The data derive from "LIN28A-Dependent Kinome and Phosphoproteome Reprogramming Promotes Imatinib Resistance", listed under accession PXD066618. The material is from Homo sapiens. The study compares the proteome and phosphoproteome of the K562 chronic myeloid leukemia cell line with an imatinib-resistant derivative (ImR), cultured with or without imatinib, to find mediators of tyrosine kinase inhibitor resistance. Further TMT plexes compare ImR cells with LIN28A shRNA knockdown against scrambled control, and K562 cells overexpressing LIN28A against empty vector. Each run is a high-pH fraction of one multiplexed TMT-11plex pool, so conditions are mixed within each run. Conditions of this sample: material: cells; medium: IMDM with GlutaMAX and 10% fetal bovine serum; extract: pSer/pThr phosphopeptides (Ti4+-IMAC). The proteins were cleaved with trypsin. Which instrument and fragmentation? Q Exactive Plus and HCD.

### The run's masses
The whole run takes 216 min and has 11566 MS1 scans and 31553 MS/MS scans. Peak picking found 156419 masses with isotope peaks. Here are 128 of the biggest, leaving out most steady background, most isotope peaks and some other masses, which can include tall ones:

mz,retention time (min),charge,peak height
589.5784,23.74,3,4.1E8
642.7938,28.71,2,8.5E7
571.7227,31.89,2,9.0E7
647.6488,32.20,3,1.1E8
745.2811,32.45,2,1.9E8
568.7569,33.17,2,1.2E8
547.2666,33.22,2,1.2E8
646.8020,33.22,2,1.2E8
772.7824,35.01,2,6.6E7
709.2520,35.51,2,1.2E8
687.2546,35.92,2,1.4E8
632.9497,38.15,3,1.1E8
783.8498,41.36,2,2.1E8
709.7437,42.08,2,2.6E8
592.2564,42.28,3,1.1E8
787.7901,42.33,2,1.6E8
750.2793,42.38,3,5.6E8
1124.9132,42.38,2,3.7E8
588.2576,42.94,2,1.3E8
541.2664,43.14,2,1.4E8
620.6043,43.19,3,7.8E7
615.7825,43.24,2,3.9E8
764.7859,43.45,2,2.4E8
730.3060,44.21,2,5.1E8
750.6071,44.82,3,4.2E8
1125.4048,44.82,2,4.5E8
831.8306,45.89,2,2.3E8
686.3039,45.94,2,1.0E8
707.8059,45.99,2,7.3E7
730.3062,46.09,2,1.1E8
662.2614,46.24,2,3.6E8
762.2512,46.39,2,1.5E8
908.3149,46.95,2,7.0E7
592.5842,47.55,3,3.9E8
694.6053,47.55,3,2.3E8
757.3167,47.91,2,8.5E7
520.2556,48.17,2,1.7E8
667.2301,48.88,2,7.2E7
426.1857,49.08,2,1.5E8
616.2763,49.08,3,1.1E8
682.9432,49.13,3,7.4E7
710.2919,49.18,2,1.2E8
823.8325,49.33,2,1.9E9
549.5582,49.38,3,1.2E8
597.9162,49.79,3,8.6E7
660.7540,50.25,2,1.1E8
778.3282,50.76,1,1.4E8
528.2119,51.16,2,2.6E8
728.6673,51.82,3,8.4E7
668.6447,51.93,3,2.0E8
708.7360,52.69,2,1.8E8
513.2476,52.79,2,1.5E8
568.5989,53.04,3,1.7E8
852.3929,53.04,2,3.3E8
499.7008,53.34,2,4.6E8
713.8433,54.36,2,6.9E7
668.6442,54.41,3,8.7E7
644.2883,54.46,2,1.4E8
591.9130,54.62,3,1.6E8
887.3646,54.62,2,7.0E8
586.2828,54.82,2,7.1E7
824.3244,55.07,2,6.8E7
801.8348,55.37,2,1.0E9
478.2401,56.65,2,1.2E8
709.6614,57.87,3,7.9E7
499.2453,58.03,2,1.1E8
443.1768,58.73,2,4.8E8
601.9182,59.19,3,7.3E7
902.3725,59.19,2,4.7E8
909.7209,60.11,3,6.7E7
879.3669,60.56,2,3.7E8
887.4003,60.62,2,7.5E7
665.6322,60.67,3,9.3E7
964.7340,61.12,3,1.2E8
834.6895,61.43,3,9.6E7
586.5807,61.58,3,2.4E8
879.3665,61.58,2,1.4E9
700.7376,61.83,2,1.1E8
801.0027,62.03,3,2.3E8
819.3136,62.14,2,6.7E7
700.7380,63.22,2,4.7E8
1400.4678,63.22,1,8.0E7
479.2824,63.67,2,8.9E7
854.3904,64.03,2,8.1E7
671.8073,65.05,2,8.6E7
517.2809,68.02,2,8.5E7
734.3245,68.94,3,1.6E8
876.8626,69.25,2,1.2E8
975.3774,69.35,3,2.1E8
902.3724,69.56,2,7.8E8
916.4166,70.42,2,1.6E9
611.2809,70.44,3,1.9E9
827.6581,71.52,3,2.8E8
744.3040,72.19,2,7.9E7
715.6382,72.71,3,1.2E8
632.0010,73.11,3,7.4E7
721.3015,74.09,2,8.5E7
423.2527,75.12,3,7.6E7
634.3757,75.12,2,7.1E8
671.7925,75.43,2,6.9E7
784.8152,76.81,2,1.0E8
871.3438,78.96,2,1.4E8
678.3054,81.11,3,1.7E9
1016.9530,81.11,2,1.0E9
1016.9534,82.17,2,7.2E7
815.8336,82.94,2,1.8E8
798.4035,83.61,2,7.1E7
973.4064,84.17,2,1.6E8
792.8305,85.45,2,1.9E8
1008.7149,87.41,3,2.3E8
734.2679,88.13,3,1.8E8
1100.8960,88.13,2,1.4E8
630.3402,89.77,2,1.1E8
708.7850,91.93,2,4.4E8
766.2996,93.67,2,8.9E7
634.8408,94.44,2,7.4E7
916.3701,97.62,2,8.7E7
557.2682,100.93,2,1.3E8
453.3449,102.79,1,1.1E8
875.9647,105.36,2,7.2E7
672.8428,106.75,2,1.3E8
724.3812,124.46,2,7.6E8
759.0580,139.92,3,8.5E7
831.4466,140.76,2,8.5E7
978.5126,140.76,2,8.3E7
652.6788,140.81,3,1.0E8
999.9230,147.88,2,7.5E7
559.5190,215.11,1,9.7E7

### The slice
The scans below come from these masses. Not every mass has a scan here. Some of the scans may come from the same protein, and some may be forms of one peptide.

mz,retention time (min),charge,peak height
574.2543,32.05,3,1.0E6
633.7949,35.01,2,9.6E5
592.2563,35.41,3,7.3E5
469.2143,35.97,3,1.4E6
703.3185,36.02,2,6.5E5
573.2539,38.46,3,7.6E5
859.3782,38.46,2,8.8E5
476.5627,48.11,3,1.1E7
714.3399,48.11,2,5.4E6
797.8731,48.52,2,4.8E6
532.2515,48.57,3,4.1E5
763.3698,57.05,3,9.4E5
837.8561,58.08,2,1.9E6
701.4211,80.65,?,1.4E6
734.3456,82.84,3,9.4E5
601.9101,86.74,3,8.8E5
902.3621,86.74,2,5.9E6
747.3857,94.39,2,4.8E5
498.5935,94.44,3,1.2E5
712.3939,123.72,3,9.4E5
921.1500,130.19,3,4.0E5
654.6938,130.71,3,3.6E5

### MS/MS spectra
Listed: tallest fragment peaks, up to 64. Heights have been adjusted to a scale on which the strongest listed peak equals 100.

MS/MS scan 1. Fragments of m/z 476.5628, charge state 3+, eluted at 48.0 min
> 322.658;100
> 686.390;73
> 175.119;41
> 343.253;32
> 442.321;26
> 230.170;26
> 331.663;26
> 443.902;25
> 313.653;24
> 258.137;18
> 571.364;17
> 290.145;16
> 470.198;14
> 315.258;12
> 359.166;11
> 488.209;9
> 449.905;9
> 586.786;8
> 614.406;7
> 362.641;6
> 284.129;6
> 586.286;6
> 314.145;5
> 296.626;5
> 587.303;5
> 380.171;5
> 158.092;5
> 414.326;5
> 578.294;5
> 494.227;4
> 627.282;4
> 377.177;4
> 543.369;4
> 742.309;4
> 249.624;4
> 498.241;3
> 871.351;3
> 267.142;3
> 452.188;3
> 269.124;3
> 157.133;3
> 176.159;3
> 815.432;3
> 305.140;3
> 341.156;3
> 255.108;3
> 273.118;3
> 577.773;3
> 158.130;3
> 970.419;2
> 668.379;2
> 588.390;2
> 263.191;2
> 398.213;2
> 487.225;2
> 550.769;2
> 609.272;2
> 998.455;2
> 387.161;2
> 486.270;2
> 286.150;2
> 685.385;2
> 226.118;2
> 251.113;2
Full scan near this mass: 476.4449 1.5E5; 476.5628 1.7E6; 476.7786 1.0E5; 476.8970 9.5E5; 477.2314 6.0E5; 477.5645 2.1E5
Fragment matches: 175.119 y1, 290.145 y2, 343.253 b1, 442.321 b2, 571.364 b3, 686.390 b4, 815.432 b5, 486.270 b6++, 627.282 b8++, 158.092 y1-NH3, 273.118 y2-NH3, 359.166 y3-H3PO4, 258.137 y4-H3PO4++, 322.658 y5-H3PO4++, 362.641 y5-H2O++, 380.171 y6-H3PO4++, 494.227 y8-H3PO4++, 668.379 b4-H2O, 578.294 b8-H3PO4++, 315.258 a1, 414.326 a2, 543.369 a3, 443.902 prec-H3PO4+++, 286.150 ER internal, 230.170 tag ion
Proposed sequence: (+229.16)-LVEDERS(+79.97)DR
Certainty: near certain
Source protein: Ceramide synthase 2 (CERS2, Q96G23)

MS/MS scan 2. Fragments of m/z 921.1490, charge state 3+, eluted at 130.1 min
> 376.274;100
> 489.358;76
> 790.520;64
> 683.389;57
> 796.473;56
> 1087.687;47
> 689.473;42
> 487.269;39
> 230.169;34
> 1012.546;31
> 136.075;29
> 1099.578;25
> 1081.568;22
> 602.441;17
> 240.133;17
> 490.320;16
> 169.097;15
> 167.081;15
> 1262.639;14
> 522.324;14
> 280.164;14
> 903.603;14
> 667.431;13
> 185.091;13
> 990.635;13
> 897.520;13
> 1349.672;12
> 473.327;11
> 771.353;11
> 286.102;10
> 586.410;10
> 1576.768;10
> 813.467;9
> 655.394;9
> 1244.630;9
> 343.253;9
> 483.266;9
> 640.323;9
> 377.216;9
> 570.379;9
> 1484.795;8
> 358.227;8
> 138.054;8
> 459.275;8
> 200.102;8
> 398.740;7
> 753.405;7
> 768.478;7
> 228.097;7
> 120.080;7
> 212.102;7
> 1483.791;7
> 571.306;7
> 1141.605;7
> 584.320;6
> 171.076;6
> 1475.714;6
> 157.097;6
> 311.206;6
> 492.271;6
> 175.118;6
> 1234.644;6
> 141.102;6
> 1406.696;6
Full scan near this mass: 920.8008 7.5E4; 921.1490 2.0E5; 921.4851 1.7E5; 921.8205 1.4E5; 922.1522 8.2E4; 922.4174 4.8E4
Fragment matches: 376.274 y1, 489.358 y2, 602.441 y3, 689.473 y4, 790.520 y5, 903.603 y6, 990.635 y7, 1087.687 y8, 358.227 b1, 487.269 b2, 584.320 b3, 683.389 b4, 796.473 b5, 897.520 b6, 1012.546 b7, 1099.578 b8, 1262.639 b9, 1349.672 b10, 1406.696 b11, 1081.568 b8-H2O, 1244.630 b9-H2O, 1475.714 b12-H2O, 1576.768 b13-H3PO4, 459.275 a2, 655.394 a4, 768.478 a5, 1234.644 a9, 157.097 PS-CO internal, 167.081 PS-H2O internal, 185.091 PS internal, 136.075 imm Y, 230.169 tag ion
Proposed sequence: (+229.16)-QEPVITDSYSGST(+79.97)PSITSLIK(+229.16)
Certainty: toss-up
Lower-ranked matches: (+229.16)-QEPVITDSYSGS(+79.97)TPSITSLIK(+229.16) (toss-up)
The peaks do not settle the modification site.
Source protein: DmX-like protein 1 (DMXL1, Q9Y485)

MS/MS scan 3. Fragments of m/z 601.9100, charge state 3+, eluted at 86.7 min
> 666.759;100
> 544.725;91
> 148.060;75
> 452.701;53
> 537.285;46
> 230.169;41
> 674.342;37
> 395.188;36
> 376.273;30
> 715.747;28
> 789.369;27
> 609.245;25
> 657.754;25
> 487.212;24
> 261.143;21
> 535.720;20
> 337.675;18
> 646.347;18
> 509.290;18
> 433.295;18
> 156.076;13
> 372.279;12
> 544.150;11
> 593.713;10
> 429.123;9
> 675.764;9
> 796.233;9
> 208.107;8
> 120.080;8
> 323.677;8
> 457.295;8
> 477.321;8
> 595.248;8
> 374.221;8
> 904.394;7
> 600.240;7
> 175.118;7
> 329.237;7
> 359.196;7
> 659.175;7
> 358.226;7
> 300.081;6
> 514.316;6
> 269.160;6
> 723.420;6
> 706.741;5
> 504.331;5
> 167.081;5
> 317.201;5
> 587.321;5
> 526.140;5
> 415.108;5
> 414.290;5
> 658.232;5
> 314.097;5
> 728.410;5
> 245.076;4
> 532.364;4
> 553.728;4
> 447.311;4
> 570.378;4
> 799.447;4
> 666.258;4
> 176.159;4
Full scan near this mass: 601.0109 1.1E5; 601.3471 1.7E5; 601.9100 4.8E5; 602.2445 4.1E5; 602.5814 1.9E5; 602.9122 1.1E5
Fragment matches: 148.060 y1, 261.143 y2, 317.201 b1, 374.221 b2, 537.285 b3, 674.342 b4, 337.675 b4++, 789.369 b5, 395.188 b5++, 904.394 b6, 452.701 b6++, 593.713 b8++, 658.232 b9++, 715.747 b10++, 487.212 b7-H3PO4++, 544.725 b8-H3PO4++, 609.245 b9-H3PO4++, 666.759 b10-H3PO4++, 706.741 b10-H2O++, 509.290 a3, 646.347 a4, 245.076 DE internal, 230.169 tag ion
Proposed sequence: (+229.16)-SGYHDDS(+79.97)DEDLLE
Certainty: near certain
Source protein: Sortilin (SORT1, Q99523)

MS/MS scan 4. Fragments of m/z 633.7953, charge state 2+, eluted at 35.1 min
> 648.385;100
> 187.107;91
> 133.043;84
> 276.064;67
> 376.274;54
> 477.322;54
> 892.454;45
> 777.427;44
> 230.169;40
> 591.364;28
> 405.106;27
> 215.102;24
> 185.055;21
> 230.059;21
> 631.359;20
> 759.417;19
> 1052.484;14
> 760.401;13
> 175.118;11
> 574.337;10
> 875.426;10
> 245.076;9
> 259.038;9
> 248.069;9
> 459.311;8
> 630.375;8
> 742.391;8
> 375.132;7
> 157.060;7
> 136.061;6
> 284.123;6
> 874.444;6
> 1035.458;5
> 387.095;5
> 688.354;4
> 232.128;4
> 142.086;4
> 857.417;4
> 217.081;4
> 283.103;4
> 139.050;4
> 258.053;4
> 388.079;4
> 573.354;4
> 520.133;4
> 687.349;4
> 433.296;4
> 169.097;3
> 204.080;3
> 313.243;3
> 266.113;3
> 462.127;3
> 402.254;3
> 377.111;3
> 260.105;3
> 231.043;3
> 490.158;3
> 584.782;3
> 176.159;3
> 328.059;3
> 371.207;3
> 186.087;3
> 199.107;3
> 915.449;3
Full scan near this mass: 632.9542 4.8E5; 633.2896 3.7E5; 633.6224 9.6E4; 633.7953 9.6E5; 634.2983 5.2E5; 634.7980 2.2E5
Fragment matches: 376.274 y1, 477.322 y2, 591.364 y3, 648.385 y4, 777.427 y5, 892.454 y6, 1052.484 y7, 215.102 b2, 375.132 b3, 490.158 b4, 459.311 y2-H2O, 573.354 y3-H2O, 574.337 y3-NH3, 630.375 y4-H2O, 631.359 y4-NH3, 759.417 y5-H2O, 760.401 y5-NH3, 874.444 y6-H2O, 875.426 y6-NH3, 1035.458 y7-NH3, 187.107 a2, 217.081 DE-CO internal, 245.076 DE internal, 248.069 C(+57.02)D-CO internal, 260.105 VC(+57.02) internal, 276.064 C(+57.02)D internal, 387.095 C(+57.02)DE-H2O internal, 405.106 C(+57.02)DE internal, 462.127 C(+57.02)DEG internal, 133.043 imm C(cam), 230.169 tag ion
Proposed sequence: DVC(+57.02)DEGNTK(+229.16)
Certainty: near certain
Source protein: Vitamin D-binding protein (GC, Q3MHN5, Bos taurus), a common contaminant

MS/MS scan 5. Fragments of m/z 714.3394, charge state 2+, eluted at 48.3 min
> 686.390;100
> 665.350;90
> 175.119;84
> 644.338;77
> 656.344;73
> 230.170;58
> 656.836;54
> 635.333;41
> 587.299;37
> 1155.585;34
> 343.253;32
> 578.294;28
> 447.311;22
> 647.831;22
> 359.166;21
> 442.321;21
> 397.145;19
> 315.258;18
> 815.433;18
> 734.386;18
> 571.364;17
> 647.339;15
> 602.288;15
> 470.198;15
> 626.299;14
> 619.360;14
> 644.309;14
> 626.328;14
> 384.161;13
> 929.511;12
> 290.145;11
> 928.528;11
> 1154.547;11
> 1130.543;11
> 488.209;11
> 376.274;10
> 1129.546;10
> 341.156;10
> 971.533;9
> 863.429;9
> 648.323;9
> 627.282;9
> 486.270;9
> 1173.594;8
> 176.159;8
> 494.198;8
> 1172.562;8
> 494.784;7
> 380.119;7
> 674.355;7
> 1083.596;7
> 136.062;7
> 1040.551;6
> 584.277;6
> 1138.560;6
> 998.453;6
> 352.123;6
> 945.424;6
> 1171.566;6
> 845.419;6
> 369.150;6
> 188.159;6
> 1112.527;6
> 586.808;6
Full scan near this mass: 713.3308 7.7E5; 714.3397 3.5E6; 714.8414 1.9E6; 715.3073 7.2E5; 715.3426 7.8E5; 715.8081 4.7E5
Same neutral mass as scan 1, in a different charge state and at about the same time. Shared peaks include scan 1's b2, b3, b4, b5, b6++, b8++, y1 and y2.
Fragment matches: 175.119 y1, 290.145 y2, 343.253 b1, 442.321 b2, 571.364 b3, 686.390 b4, 815.433 b5, 971.533 b6, 486.270 b6++, 627.282 b8++, 359.166 y3-H3PO4, 644.309 y5-H3PO4, 1040.551 b7-H3PO4, 1155.585 b8-H3PO4, 578.294 b8-H3PO4++, 315.258 a1, 665.350 prec-H3PO4++, 230.170 tag ion
Proposed sequence: (+229.16)-LVEDERS(+79.97)DR
Certainty: near certain
Source protein: Ceramide synthase 2 (CERS2, Q96G23)

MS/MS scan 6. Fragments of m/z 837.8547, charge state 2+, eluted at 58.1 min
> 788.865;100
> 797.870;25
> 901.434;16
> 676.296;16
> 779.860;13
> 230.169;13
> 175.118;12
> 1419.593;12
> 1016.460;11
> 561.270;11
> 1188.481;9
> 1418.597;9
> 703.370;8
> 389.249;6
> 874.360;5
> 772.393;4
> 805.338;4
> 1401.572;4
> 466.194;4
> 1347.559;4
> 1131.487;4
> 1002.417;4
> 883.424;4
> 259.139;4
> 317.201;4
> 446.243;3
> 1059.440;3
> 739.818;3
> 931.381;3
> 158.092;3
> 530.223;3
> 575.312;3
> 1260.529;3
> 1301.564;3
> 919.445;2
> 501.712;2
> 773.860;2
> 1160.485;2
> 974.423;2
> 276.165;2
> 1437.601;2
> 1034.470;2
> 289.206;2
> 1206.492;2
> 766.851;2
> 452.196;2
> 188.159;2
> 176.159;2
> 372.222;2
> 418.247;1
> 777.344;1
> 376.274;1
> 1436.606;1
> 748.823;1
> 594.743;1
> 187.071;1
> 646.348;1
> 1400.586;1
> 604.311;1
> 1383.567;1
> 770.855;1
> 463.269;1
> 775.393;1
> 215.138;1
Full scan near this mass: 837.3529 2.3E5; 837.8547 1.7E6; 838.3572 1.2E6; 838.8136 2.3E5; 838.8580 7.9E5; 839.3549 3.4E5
Fragment matches: 175.118 y1, 276.165 y2, 389.249 y3, 575.312 y5, 646.348 y6, 703.370 y7, 317.201 b1, 446.243 b2, 561.270 b3, 676.296 b4, 805.338 b5, 158.092 y1-NH3, 259.139 y2-NH3, 372.222 y3-NH3, 772.393 y8-H3PO4, 901.434 y9-H3PO4, 1016.460 y10-H3PO4, 1131.487 y11-H3PO4, 1260.529 y12-H3PO4, 874.360 b6-H3PO4, 931.381 b7-H3PO4, 1002.417 b8-H3PO4, 1059.440 b9-H3PO4, 1188.481 b10-H3PO4, 1301.564 b11-H3PO4, 289.206 a1, 418.247 a2, 777.344 a5, 788.865 prec-H3PO4++, 187.071 GE internal, 215.138 LT internal, 230.169 tag ion
Proposed sequence: (+229.16)-SEDDES(+79.97)GAGELTR
Certainty: near certain
Source protein: DNA replication licensing factor MCM7 (MCM7, P33993)

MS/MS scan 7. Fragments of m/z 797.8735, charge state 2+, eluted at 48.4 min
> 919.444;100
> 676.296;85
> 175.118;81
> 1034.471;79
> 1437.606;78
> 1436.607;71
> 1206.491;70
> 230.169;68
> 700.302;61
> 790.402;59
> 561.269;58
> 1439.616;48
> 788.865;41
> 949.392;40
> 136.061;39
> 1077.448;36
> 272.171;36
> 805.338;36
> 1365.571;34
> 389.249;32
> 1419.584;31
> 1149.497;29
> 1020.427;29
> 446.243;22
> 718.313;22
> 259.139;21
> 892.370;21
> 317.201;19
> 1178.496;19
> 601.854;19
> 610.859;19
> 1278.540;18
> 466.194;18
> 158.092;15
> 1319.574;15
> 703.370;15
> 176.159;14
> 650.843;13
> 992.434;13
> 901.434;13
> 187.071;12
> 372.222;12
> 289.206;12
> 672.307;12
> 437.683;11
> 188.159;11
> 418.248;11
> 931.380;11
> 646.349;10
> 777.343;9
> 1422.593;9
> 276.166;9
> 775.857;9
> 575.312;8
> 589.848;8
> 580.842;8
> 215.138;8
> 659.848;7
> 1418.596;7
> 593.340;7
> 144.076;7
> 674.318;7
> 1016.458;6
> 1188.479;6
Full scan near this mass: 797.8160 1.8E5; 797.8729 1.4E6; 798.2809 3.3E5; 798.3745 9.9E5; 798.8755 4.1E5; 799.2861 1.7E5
Relative to scan 6, the neutral mass is about 79.96 Da lighter. Recurring here: scan 6's b4, b5, y1, y2, y3, y5, y6 and y7.
Fragment matches: 175.118 y1, 276.166 y2, 389.249 y3, 575.312 y5, 646.349 y6, 703.370 y7, 790.402 y8, 919.444 y9, 1034.471 y10, 1149.497 y11, 1278.540 y12, 317.201 b1, 446.243 b2, 561.269 b3, 676.296 b4, 805.338 b5, 892.370 b6, 949.392 b7, 1020.427 b8, 1077.448 b9, 1206.491 b10, 1319.574 b11, 158.092 y1-NH3, 259.139 y2-NH3, 372.222 y3-NH3, 901.434 y9-H2O, 1016.458 y10-H2O, 931.380 b7-H2O, 1188.479 b10-H2O, 289.206 a1, 418.248 a2, 777.343 a5, 992.434 a8, 1178.496 a10, 788.865 prec-H2O++, 187.071 GE internal, 215.138 LT internal, 230.169 tag ion
Proposed sequence: (+229.16)-SEDDESGAGELTR
Certainty: near certain
Source protein: DNA replication licensing factor MCM7 (MCM7, P33993)

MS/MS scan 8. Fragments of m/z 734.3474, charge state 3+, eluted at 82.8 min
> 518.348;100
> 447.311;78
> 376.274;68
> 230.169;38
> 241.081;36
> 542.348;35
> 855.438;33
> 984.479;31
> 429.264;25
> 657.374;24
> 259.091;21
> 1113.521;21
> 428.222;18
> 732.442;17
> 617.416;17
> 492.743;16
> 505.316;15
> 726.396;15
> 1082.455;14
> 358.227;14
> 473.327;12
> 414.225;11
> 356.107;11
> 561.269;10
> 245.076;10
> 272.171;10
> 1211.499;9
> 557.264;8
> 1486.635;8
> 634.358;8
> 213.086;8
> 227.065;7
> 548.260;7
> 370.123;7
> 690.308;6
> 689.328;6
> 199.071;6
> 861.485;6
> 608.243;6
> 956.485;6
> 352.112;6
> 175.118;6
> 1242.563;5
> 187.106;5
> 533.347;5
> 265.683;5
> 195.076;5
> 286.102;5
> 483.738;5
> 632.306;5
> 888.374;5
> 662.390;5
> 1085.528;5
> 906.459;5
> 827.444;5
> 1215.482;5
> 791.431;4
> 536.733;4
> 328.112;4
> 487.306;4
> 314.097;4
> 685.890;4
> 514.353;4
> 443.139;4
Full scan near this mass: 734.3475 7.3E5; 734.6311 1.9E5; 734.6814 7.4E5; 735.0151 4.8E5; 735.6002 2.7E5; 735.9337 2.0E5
Fragment matches: 376.274 y1, 447.311 y2, 518.348 y3, 617.416 y4, 732.442 y5, 861.485 y6, 689.328 y10++, 358.227 b1, 429.264 b2, 542.348 b3, 657.374 b4, 1082.455 b7, 1211.499 b8, 726.396 b5-H3PO4, 855.438 b6-H3PO4, 984.479 b7-H3PO4, 1113.521 b8-H3PO4, 1242.563 b9-H3PO4, 1486.635 b11-H3PO4, 514.353 a3, 227.065 ED-H2O internal, 241.081 EE-H2O internal, 245.076 ED internal, 259.091 EE internal, 230.169 tag ion
Proposed sequence: (+229.16)-QALDS(+79.97)EEEEEDVAAK(+229.16)
Certainty: near certain
Source protein: Reticulophagy regulator 2 (RETREG2, Q8NC44)

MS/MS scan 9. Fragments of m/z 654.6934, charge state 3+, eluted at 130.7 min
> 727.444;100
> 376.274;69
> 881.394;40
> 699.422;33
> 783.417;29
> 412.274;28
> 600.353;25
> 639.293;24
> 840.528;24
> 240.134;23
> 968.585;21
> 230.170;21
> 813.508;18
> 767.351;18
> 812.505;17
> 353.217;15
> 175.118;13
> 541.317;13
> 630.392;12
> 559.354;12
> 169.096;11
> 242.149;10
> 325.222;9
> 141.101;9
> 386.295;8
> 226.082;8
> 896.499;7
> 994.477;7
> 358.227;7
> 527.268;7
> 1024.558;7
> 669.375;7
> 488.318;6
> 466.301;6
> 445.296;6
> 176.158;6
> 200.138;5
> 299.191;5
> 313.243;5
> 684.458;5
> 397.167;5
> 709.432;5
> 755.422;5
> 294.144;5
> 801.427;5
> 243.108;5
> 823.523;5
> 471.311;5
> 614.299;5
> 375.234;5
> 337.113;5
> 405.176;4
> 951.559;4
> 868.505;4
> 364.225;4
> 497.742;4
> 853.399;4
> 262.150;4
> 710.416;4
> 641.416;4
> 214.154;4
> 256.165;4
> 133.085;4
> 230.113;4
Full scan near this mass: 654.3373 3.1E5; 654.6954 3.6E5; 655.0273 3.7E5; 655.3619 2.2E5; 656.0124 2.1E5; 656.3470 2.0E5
Fragment matches: 175.118 y1, 262.150 y2, 375.234 y3, 488.318 y4, 559.354 y5, 630.392 y6, 727.444 y7, 364.225 y7++, 840.528 y8, 968.585 y9, 397.167 b1, 639.293 b3, 767.351 b4, 881.394 b5, 994.477 b6, 709.432 y7-H2O, 710.416 y7-NH3, 951.559 y9-NH3, 412.274 b2-H3PO4, 541.317 b3-H3PO4, 669.375 b4-H3PO4, 783.417 b5-H3PO4, 896.499 b6-H3PO4, 1024.558 b7-H3PO4, 853.399 a5, 141.101 PA-CO internal, 169.096 PA internal, 214.154 IQ-CO internal, 240.134 PAA internal, 242.149 IQ internal, 243.108 QN internal, 256.165 AAL internal, 353.217 LPAA internal, 466.301 PAALL internal, 230.170 tag ion
Proposed sequence: (+229.16)-S(+79.97)LEQNIQLPAALLSR
Certainty: near certain
Source protein: DNA replication licensing factor MCM7 (MCM7, P33993)

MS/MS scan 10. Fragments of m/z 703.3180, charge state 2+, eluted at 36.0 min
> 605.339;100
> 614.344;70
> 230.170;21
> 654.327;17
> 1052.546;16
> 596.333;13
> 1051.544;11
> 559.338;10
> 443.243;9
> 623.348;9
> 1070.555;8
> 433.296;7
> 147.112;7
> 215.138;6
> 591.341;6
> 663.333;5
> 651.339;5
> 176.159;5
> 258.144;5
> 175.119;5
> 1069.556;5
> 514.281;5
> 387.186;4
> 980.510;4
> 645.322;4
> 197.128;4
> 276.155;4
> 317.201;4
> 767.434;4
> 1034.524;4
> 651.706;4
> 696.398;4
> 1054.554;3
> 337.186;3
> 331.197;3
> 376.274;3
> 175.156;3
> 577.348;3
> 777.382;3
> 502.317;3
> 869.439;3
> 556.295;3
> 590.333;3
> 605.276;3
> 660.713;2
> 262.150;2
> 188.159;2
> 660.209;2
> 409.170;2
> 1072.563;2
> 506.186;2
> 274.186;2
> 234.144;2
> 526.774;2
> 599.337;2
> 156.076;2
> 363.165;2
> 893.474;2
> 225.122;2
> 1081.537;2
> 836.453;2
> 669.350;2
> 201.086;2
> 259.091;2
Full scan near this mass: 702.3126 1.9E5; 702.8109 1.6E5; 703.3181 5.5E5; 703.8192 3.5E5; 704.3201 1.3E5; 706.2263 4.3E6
Fragment matches: 376.274 y1, 433.296 y2, 317.201 b1, 502.317 y3-H3PO4, 559.338 y4-H3PO4, 696.398 y5-H3PO4, 767.434 y6-H3PO4, 443.243 b3-H3PO4, 514.281 b4-H3PO4, 651.339 b5-H3PO4, 654.327 prec-H3PO4++, 230.170 tag ion
Proposed sequence: (+229.16)-SGS(+79.97)AHGS(+79.97)GK(+229.16)
Certainty: very likely
Lower-ranked matches: (+229.16)-S(+79.97)GSAHGS(+79.97)GK(+229.16) (long shot)
The peaks do not settle the modification site.
Source protein: Transformer-2 protein homolog beta (TRA2B, P62995)

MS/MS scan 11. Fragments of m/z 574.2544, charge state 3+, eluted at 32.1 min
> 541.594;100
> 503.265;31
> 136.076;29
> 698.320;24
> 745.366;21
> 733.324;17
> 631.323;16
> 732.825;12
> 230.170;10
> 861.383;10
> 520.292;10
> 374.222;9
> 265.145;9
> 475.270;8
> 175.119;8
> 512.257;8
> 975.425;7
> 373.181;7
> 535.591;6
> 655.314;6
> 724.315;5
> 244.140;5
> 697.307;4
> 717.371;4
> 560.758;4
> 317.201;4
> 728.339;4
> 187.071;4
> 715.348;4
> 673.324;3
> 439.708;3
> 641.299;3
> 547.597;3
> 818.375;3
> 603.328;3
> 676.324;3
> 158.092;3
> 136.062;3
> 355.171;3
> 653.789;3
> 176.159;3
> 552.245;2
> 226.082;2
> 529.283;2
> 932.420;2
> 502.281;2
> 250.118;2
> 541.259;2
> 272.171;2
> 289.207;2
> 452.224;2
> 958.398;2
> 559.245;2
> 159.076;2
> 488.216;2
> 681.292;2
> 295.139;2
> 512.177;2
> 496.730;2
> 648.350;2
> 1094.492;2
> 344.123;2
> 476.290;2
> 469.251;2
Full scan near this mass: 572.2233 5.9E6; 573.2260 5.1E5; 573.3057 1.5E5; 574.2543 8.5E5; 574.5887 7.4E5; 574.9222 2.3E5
Fragment matches: 175.119 y1, 317.201 b1, 374.222 b2, 503.265 b3, 631.323 b4, 745.366 b5, 1094.492 b8, 158.092 y1-NH3, 244.140 y2-H3PO4, 373.181 y3-H3PO4, 529.283 y4-H3PO4, 265.145 y4-H3PO4++, 715.348 y6-H3PO4, 439.708 y7-H3PO4++, 496.730 y8-H3PO4++, 560.758 y9-H3PO4++, 653.789 y11-H3PO4++, 728.339 b5-NH3, 289.207 a1, 475.270 a3, 603.328 a4, 717.371 a5, 541.594 prec-H3PO4+++, 159.076 GE-CO internal, 187.071 GE internal, 136.076 imm Y, 230.170 tag ion
Proposed sequence: (+229.16)-SGEQNYGERES(+79.97)R
Certainty: near certain
Source protein: Transformer-2 protein homolog beta (TRA2B, P62995)

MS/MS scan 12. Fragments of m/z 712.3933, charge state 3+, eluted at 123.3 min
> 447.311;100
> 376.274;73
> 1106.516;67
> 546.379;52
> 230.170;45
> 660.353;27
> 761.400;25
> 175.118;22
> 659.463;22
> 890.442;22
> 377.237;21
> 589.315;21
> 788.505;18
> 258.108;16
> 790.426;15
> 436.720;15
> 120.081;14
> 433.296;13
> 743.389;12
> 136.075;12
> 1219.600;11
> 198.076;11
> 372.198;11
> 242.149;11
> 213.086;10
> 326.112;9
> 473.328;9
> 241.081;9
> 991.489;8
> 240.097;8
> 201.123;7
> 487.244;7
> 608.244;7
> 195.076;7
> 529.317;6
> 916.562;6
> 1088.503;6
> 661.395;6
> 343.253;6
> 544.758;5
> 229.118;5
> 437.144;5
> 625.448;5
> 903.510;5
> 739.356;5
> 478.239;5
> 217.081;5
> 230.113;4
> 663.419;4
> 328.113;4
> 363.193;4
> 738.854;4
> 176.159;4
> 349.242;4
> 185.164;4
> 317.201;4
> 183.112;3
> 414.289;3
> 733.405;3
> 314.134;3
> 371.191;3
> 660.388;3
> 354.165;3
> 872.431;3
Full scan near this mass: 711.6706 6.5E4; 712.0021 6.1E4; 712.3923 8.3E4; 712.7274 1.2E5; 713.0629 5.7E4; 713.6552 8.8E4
Fragment matches: 376.274 y1, 447.311 y2, 546.379 y3, 659.463 y4, 788.505 y5, 916.562 y6, 377.237 b1, 589.315 b3, 660.353 b4, 761.400 b5, 890.442 b6, 991.489 b7, 1106.516 b8, 1219.600 b9, 743.389 b5-H2O, 872.431 b6-H2O, 1088.503 b8-H2O, 349.242 a1, 733.405 a5, 201.123 DL-CO internal, 213.086 PD internal, 217.081 TD internal, 229.118 DL internal, 230.113 QE-CO internal, 240.097 QE-H2O internal, 242.149 LQ internal, 258.108 QE internal, 371.191 LQE internal, 120.081 imm F, 230.170 tag ion
Proposed sequence: (+229.16)-FPDATETDLQELVAK(+229.16)
Certainty: near certain
Source protein: Vitamin D-binding protein (GC, Q3MHN5, Bos taurus), a common contaminant

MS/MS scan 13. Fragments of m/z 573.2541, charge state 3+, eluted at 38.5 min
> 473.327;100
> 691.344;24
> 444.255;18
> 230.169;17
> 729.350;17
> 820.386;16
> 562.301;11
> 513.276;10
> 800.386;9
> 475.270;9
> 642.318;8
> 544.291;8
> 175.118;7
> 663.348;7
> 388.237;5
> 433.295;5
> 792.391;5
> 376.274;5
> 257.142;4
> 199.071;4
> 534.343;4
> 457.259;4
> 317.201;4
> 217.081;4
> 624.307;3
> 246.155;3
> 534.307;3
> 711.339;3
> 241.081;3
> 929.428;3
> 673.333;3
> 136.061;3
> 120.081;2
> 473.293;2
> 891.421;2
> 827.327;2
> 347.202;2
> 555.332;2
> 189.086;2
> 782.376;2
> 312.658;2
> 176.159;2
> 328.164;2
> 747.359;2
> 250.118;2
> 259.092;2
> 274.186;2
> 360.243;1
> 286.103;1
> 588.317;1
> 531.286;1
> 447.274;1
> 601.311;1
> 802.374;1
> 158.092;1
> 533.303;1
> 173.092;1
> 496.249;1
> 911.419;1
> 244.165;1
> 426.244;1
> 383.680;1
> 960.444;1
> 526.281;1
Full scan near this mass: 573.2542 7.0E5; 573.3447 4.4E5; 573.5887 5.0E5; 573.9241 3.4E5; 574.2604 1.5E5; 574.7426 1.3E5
Fragment matches: 175.118 y1, 246.155 y2, 347.202 y3, 444.255 y4, 827.327 y7, 317.201 b1, 388.237 b2, 475.270 b3, 562.301 b4, 691.344 b5, 820.386 b6, 891.421 b7, 158.092 y1-NH3, 426.244 y4-H2O, 513.276 y5-H3PO4, 257.142 y5-H3PO4++, 642.318 y6-H3PO4, 729.350 y7-H3PO4, 800.386 y8-H3PO4, 929.428 y9-H3PO4, 457.259 b3-H2O, 544.291 b4-H2O, 673.333 b5-H2O, 802.374 b6-H2O, 960.444 b8-H2O, 360.243 a2, 447.274 a3, 534.307 a4, 663.348 a5, 792.391 a6, 173.092 TA internal, 189.086 SE-CO internal, 199.071 SE-H2O internal, 217.081 SE internal, 241.081 EE-H2O internal, 259.092 EE internal, 230.169 tag ion
Proposed sequence: (+229.16)-SASSEEASES(+79.97)PTAR
Certainty: very likely
Source protein: BCL-6 corepressor-like protein 1 (BCORL1, Q5H9F3)

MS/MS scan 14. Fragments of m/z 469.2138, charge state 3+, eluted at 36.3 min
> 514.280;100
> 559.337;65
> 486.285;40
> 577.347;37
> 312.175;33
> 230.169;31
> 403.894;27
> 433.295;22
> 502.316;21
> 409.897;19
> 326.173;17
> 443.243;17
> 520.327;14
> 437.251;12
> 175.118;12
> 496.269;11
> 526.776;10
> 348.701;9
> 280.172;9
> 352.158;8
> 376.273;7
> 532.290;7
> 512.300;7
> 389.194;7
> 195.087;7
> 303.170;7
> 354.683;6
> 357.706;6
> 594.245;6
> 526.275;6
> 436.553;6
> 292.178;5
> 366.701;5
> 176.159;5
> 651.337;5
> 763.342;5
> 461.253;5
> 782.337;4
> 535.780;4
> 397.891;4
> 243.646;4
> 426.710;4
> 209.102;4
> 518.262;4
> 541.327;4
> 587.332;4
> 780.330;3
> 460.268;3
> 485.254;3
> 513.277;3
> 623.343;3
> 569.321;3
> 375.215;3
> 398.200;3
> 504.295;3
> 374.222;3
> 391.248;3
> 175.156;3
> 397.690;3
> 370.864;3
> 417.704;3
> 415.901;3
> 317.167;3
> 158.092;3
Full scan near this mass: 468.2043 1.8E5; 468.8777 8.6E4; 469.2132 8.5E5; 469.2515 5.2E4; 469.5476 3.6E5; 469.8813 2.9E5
Fragment matches: 376.273 y1, 433.295 y2, 397.690 y5++, 374.222 b2, 502.316 y3-H3PO4, 559.337 y4-H3PO4, 280.172 y4-H3PO4++, 348.701 y5-H3PO4++, 443.243 b3-H3PO4, 514.280 b4-H3PO4, 594.245 b4-H2O, 651.337 b5-H3PO4, 326.173 b5-H3PO4++, 354.683 b6-H3PO4++, 436.553 prec-H3PO4+++, 195.087 HG internal, 209.102 AH internal, 230.169 tag ion
Proposed sequence: (+229.16)-SGS(+79.97)AHGS(+79.97)GK(+229.16)
Certainty: likely
Lower-ranked matches: (+229.16)-S(+79.97)GSAHGS(+79.97)GK(+229.16) (long shot)
The peaks do not settle the modification site.
Source protein: Transformer-2 protein homolog beta (TRA2B, P62995)

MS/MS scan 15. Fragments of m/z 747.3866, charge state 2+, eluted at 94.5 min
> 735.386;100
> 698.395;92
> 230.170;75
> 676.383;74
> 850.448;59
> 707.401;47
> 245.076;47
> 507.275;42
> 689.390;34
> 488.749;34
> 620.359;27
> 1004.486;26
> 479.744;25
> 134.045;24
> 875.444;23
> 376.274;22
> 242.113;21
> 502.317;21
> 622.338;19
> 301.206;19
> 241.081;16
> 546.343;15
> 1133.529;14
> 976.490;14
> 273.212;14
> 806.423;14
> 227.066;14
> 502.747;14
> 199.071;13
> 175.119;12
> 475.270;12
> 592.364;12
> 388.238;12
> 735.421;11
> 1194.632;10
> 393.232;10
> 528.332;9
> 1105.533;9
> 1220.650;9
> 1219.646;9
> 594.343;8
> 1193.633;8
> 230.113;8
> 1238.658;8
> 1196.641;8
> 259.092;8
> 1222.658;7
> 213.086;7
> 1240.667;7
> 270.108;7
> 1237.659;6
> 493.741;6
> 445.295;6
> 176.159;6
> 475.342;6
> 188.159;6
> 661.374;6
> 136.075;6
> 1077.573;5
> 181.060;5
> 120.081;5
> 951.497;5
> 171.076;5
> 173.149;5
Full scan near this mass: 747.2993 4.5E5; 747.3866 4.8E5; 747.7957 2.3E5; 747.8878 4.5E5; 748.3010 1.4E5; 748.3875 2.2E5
Fragment matches: 376.274 y1, 301.206 b1, 388.238 b2, 475.270 b3, 622.338 b4, 735.421 b5, 850.448 b6, 951.497 b7, 445.295 y2-H3PO4, 546.343 y3-H3PO4, 661.374 y4-H3PO4, 273.212 a1, 594.343 a4, 698.395 prec-H3PO4++, 120.081 imm F, 230.170 tag ion
Proposed sequence: (+229.16)-ASSFLDTS(+79.97)K(+229.16)
Certainty: near certain
Source protein: DmX-like protein 1 (DMXL1, Q9Y485)

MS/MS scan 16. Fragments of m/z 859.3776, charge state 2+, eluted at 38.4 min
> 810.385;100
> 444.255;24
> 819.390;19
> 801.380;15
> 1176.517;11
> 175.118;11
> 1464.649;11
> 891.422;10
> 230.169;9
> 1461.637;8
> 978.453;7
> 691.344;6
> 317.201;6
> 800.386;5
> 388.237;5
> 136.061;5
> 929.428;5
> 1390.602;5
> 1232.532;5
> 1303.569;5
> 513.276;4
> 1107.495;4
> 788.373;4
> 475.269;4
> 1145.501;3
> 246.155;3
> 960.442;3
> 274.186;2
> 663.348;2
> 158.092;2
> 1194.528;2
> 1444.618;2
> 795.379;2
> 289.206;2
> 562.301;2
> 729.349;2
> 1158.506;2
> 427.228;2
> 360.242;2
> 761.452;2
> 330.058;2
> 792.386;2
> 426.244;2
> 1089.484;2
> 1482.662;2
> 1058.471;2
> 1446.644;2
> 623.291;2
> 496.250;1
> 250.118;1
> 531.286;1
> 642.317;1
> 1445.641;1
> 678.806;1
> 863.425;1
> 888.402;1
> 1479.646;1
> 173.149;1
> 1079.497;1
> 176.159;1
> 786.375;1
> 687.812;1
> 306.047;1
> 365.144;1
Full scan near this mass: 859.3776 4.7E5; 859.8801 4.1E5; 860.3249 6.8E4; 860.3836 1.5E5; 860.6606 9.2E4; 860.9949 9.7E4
Same neutral mass as scan 13, at another charge and at about the same time. Recurring here: scan 13's b2, b3, b4, b5, b7, y1, y2 and y4.
Fragment matches: 175.118 y1, 246.155 y2, 444.255 y4, 317.201 b1, 388.237 b2, 475.269 b3, 562.301 b4, 691.344 b5, 891.422 b7, 978.453 b8, 1107.495 b9, 158.092 y1-NH3, 426.244 y4-H2O, 427.228 y4-NH3, 513.276 y5-H3PO4, 642.317 y6-H3PO4, 729.349 y7-H3PO4, 800.386 y8-H3PO4, 929.428 y9-H3PO4, 1058.471 y10-H3PO4, 1145.501 y11-H3PO4, 1232.532 y12-H3PO4, 1303.569 y13-H3PO4, 960.442 b8-H2O, 1089.484 b9-H2O, 1176.517 b10-H3PO4, 1445.641 b13-H3PO4, 289.206 a1, 360.242 a2, 663.348 a5, 863.425 a7, 1079.497 a9, 810.385 prec-H3PO4++, 230.169 tag ion, 1446.644 b13-H3PO4 iso1
Proposed sequence: (+229.16)-SASSEEASES(+79.97)PTAR
Certainty: near certain
Source protein: BCL-6 corepressor-like protein 1 (BCORL1, Q5H9F3)

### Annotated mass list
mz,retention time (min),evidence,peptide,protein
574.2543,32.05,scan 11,(+229.16)-SGEQNYGERES(+79.97)R,TRA2B
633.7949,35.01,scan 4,DVC(+57.02)DEGNTK(+229.16),"GC of Bos taurus, a contaminant"
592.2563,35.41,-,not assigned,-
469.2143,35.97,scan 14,(+229.16)-SGS(+79.97)AHGS(+79.97)GK(+229.16) (site uncertain),TRA2B
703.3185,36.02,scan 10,(+229.16)-SGS(+79.97)AHGS(+79.97)GK(+229.16) (site uncertain),TRA2B
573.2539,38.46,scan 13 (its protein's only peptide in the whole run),(+229.16)-SASSEEASES(+79.97)PTAR,BCORL1 (rests on one peptide)
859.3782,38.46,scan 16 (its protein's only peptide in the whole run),(+229.16)-SASSEEASES(+79.97)PTAR,BCORL1 (rests on one peptide)
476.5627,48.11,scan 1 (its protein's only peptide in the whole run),(+229.16)-LVEDERS(+79.97)DR,CERS2 (rests on one peptide)
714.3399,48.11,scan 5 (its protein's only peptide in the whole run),(+229.16)-LVEDERS(+79.97)DR,CERS2 (rests on one peptide)
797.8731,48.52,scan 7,(+229.16)-SEDDESGAGELTR,MCM7
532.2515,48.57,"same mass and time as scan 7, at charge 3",(+229.16)-SEDDESGAGELTR,MCM7
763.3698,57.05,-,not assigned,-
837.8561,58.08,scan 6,(+229.16)-SEDDES(+79.97)GAGELTR,MCM7
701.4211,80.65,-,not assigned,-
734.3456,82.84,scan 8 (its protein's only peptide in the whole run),(+229.16)-QALDS(+79.97)EEEEEDVAAK(+229.16),RETREG2 (rests on one peptide)
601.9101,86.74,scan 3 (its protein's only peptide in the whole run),(+229.16)-SGYHDDS(+79.97)DEDLLE,SORT1 (rests on one peptide)
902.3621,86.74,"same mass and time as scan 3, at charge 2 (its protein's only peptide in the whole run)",(+229.16)-SGYHDDS(+79.97)DEDLLE,SORT1 (rests on one peptide)
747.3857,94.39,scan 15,(+229.16)-ASSFLDTS(+79.97)K(+229.16),DMXL1
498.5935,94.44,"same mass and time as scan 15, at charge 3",(+229.16)-ASSFLDTS(+79.97)K(+229.16),DMXL1
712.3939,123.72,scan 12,(+229.16)-FPDATETDLQELVAK(+229.16),"GC of Bos taurus, a contaminant"
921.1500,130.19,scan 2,(+229.16)-QEPVITDSYSGST(+79.97)PSITSLIK(+229.16) (site uncertain),DMXL1
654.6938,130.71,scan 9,(+229.16)-S(+79.97)LEQNIQLPAALLSR,MCM7

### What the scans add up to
- Scans 2 and 15: 2 peptides of DmX-like protein 1 (DMXL1, Q9Y485). These scans cover residues 1247-1267 and 1894-1902 of its 3027 residues.
- Scans 4 and 12: 2 peptides of Vitamin D-binding protein (GC, Q3MHN5, Bos taurus), a common contaminant. These scans cover residues 332-340 and 429-443 of its 474 residues.
- Scans 6, 7 and 9: 2 peptides of DNA replication licensing factor MCM7 (MCM7, P33993). These scans cover residues 309-321 and 500-514 of its 719 residues.
- Scans 10, 11 and 14: 2 peptides of Transformer-2 protein homolog beta (TRA2B, P62995). These scans cover residues 4-15 and 20-28 of its 288 residues.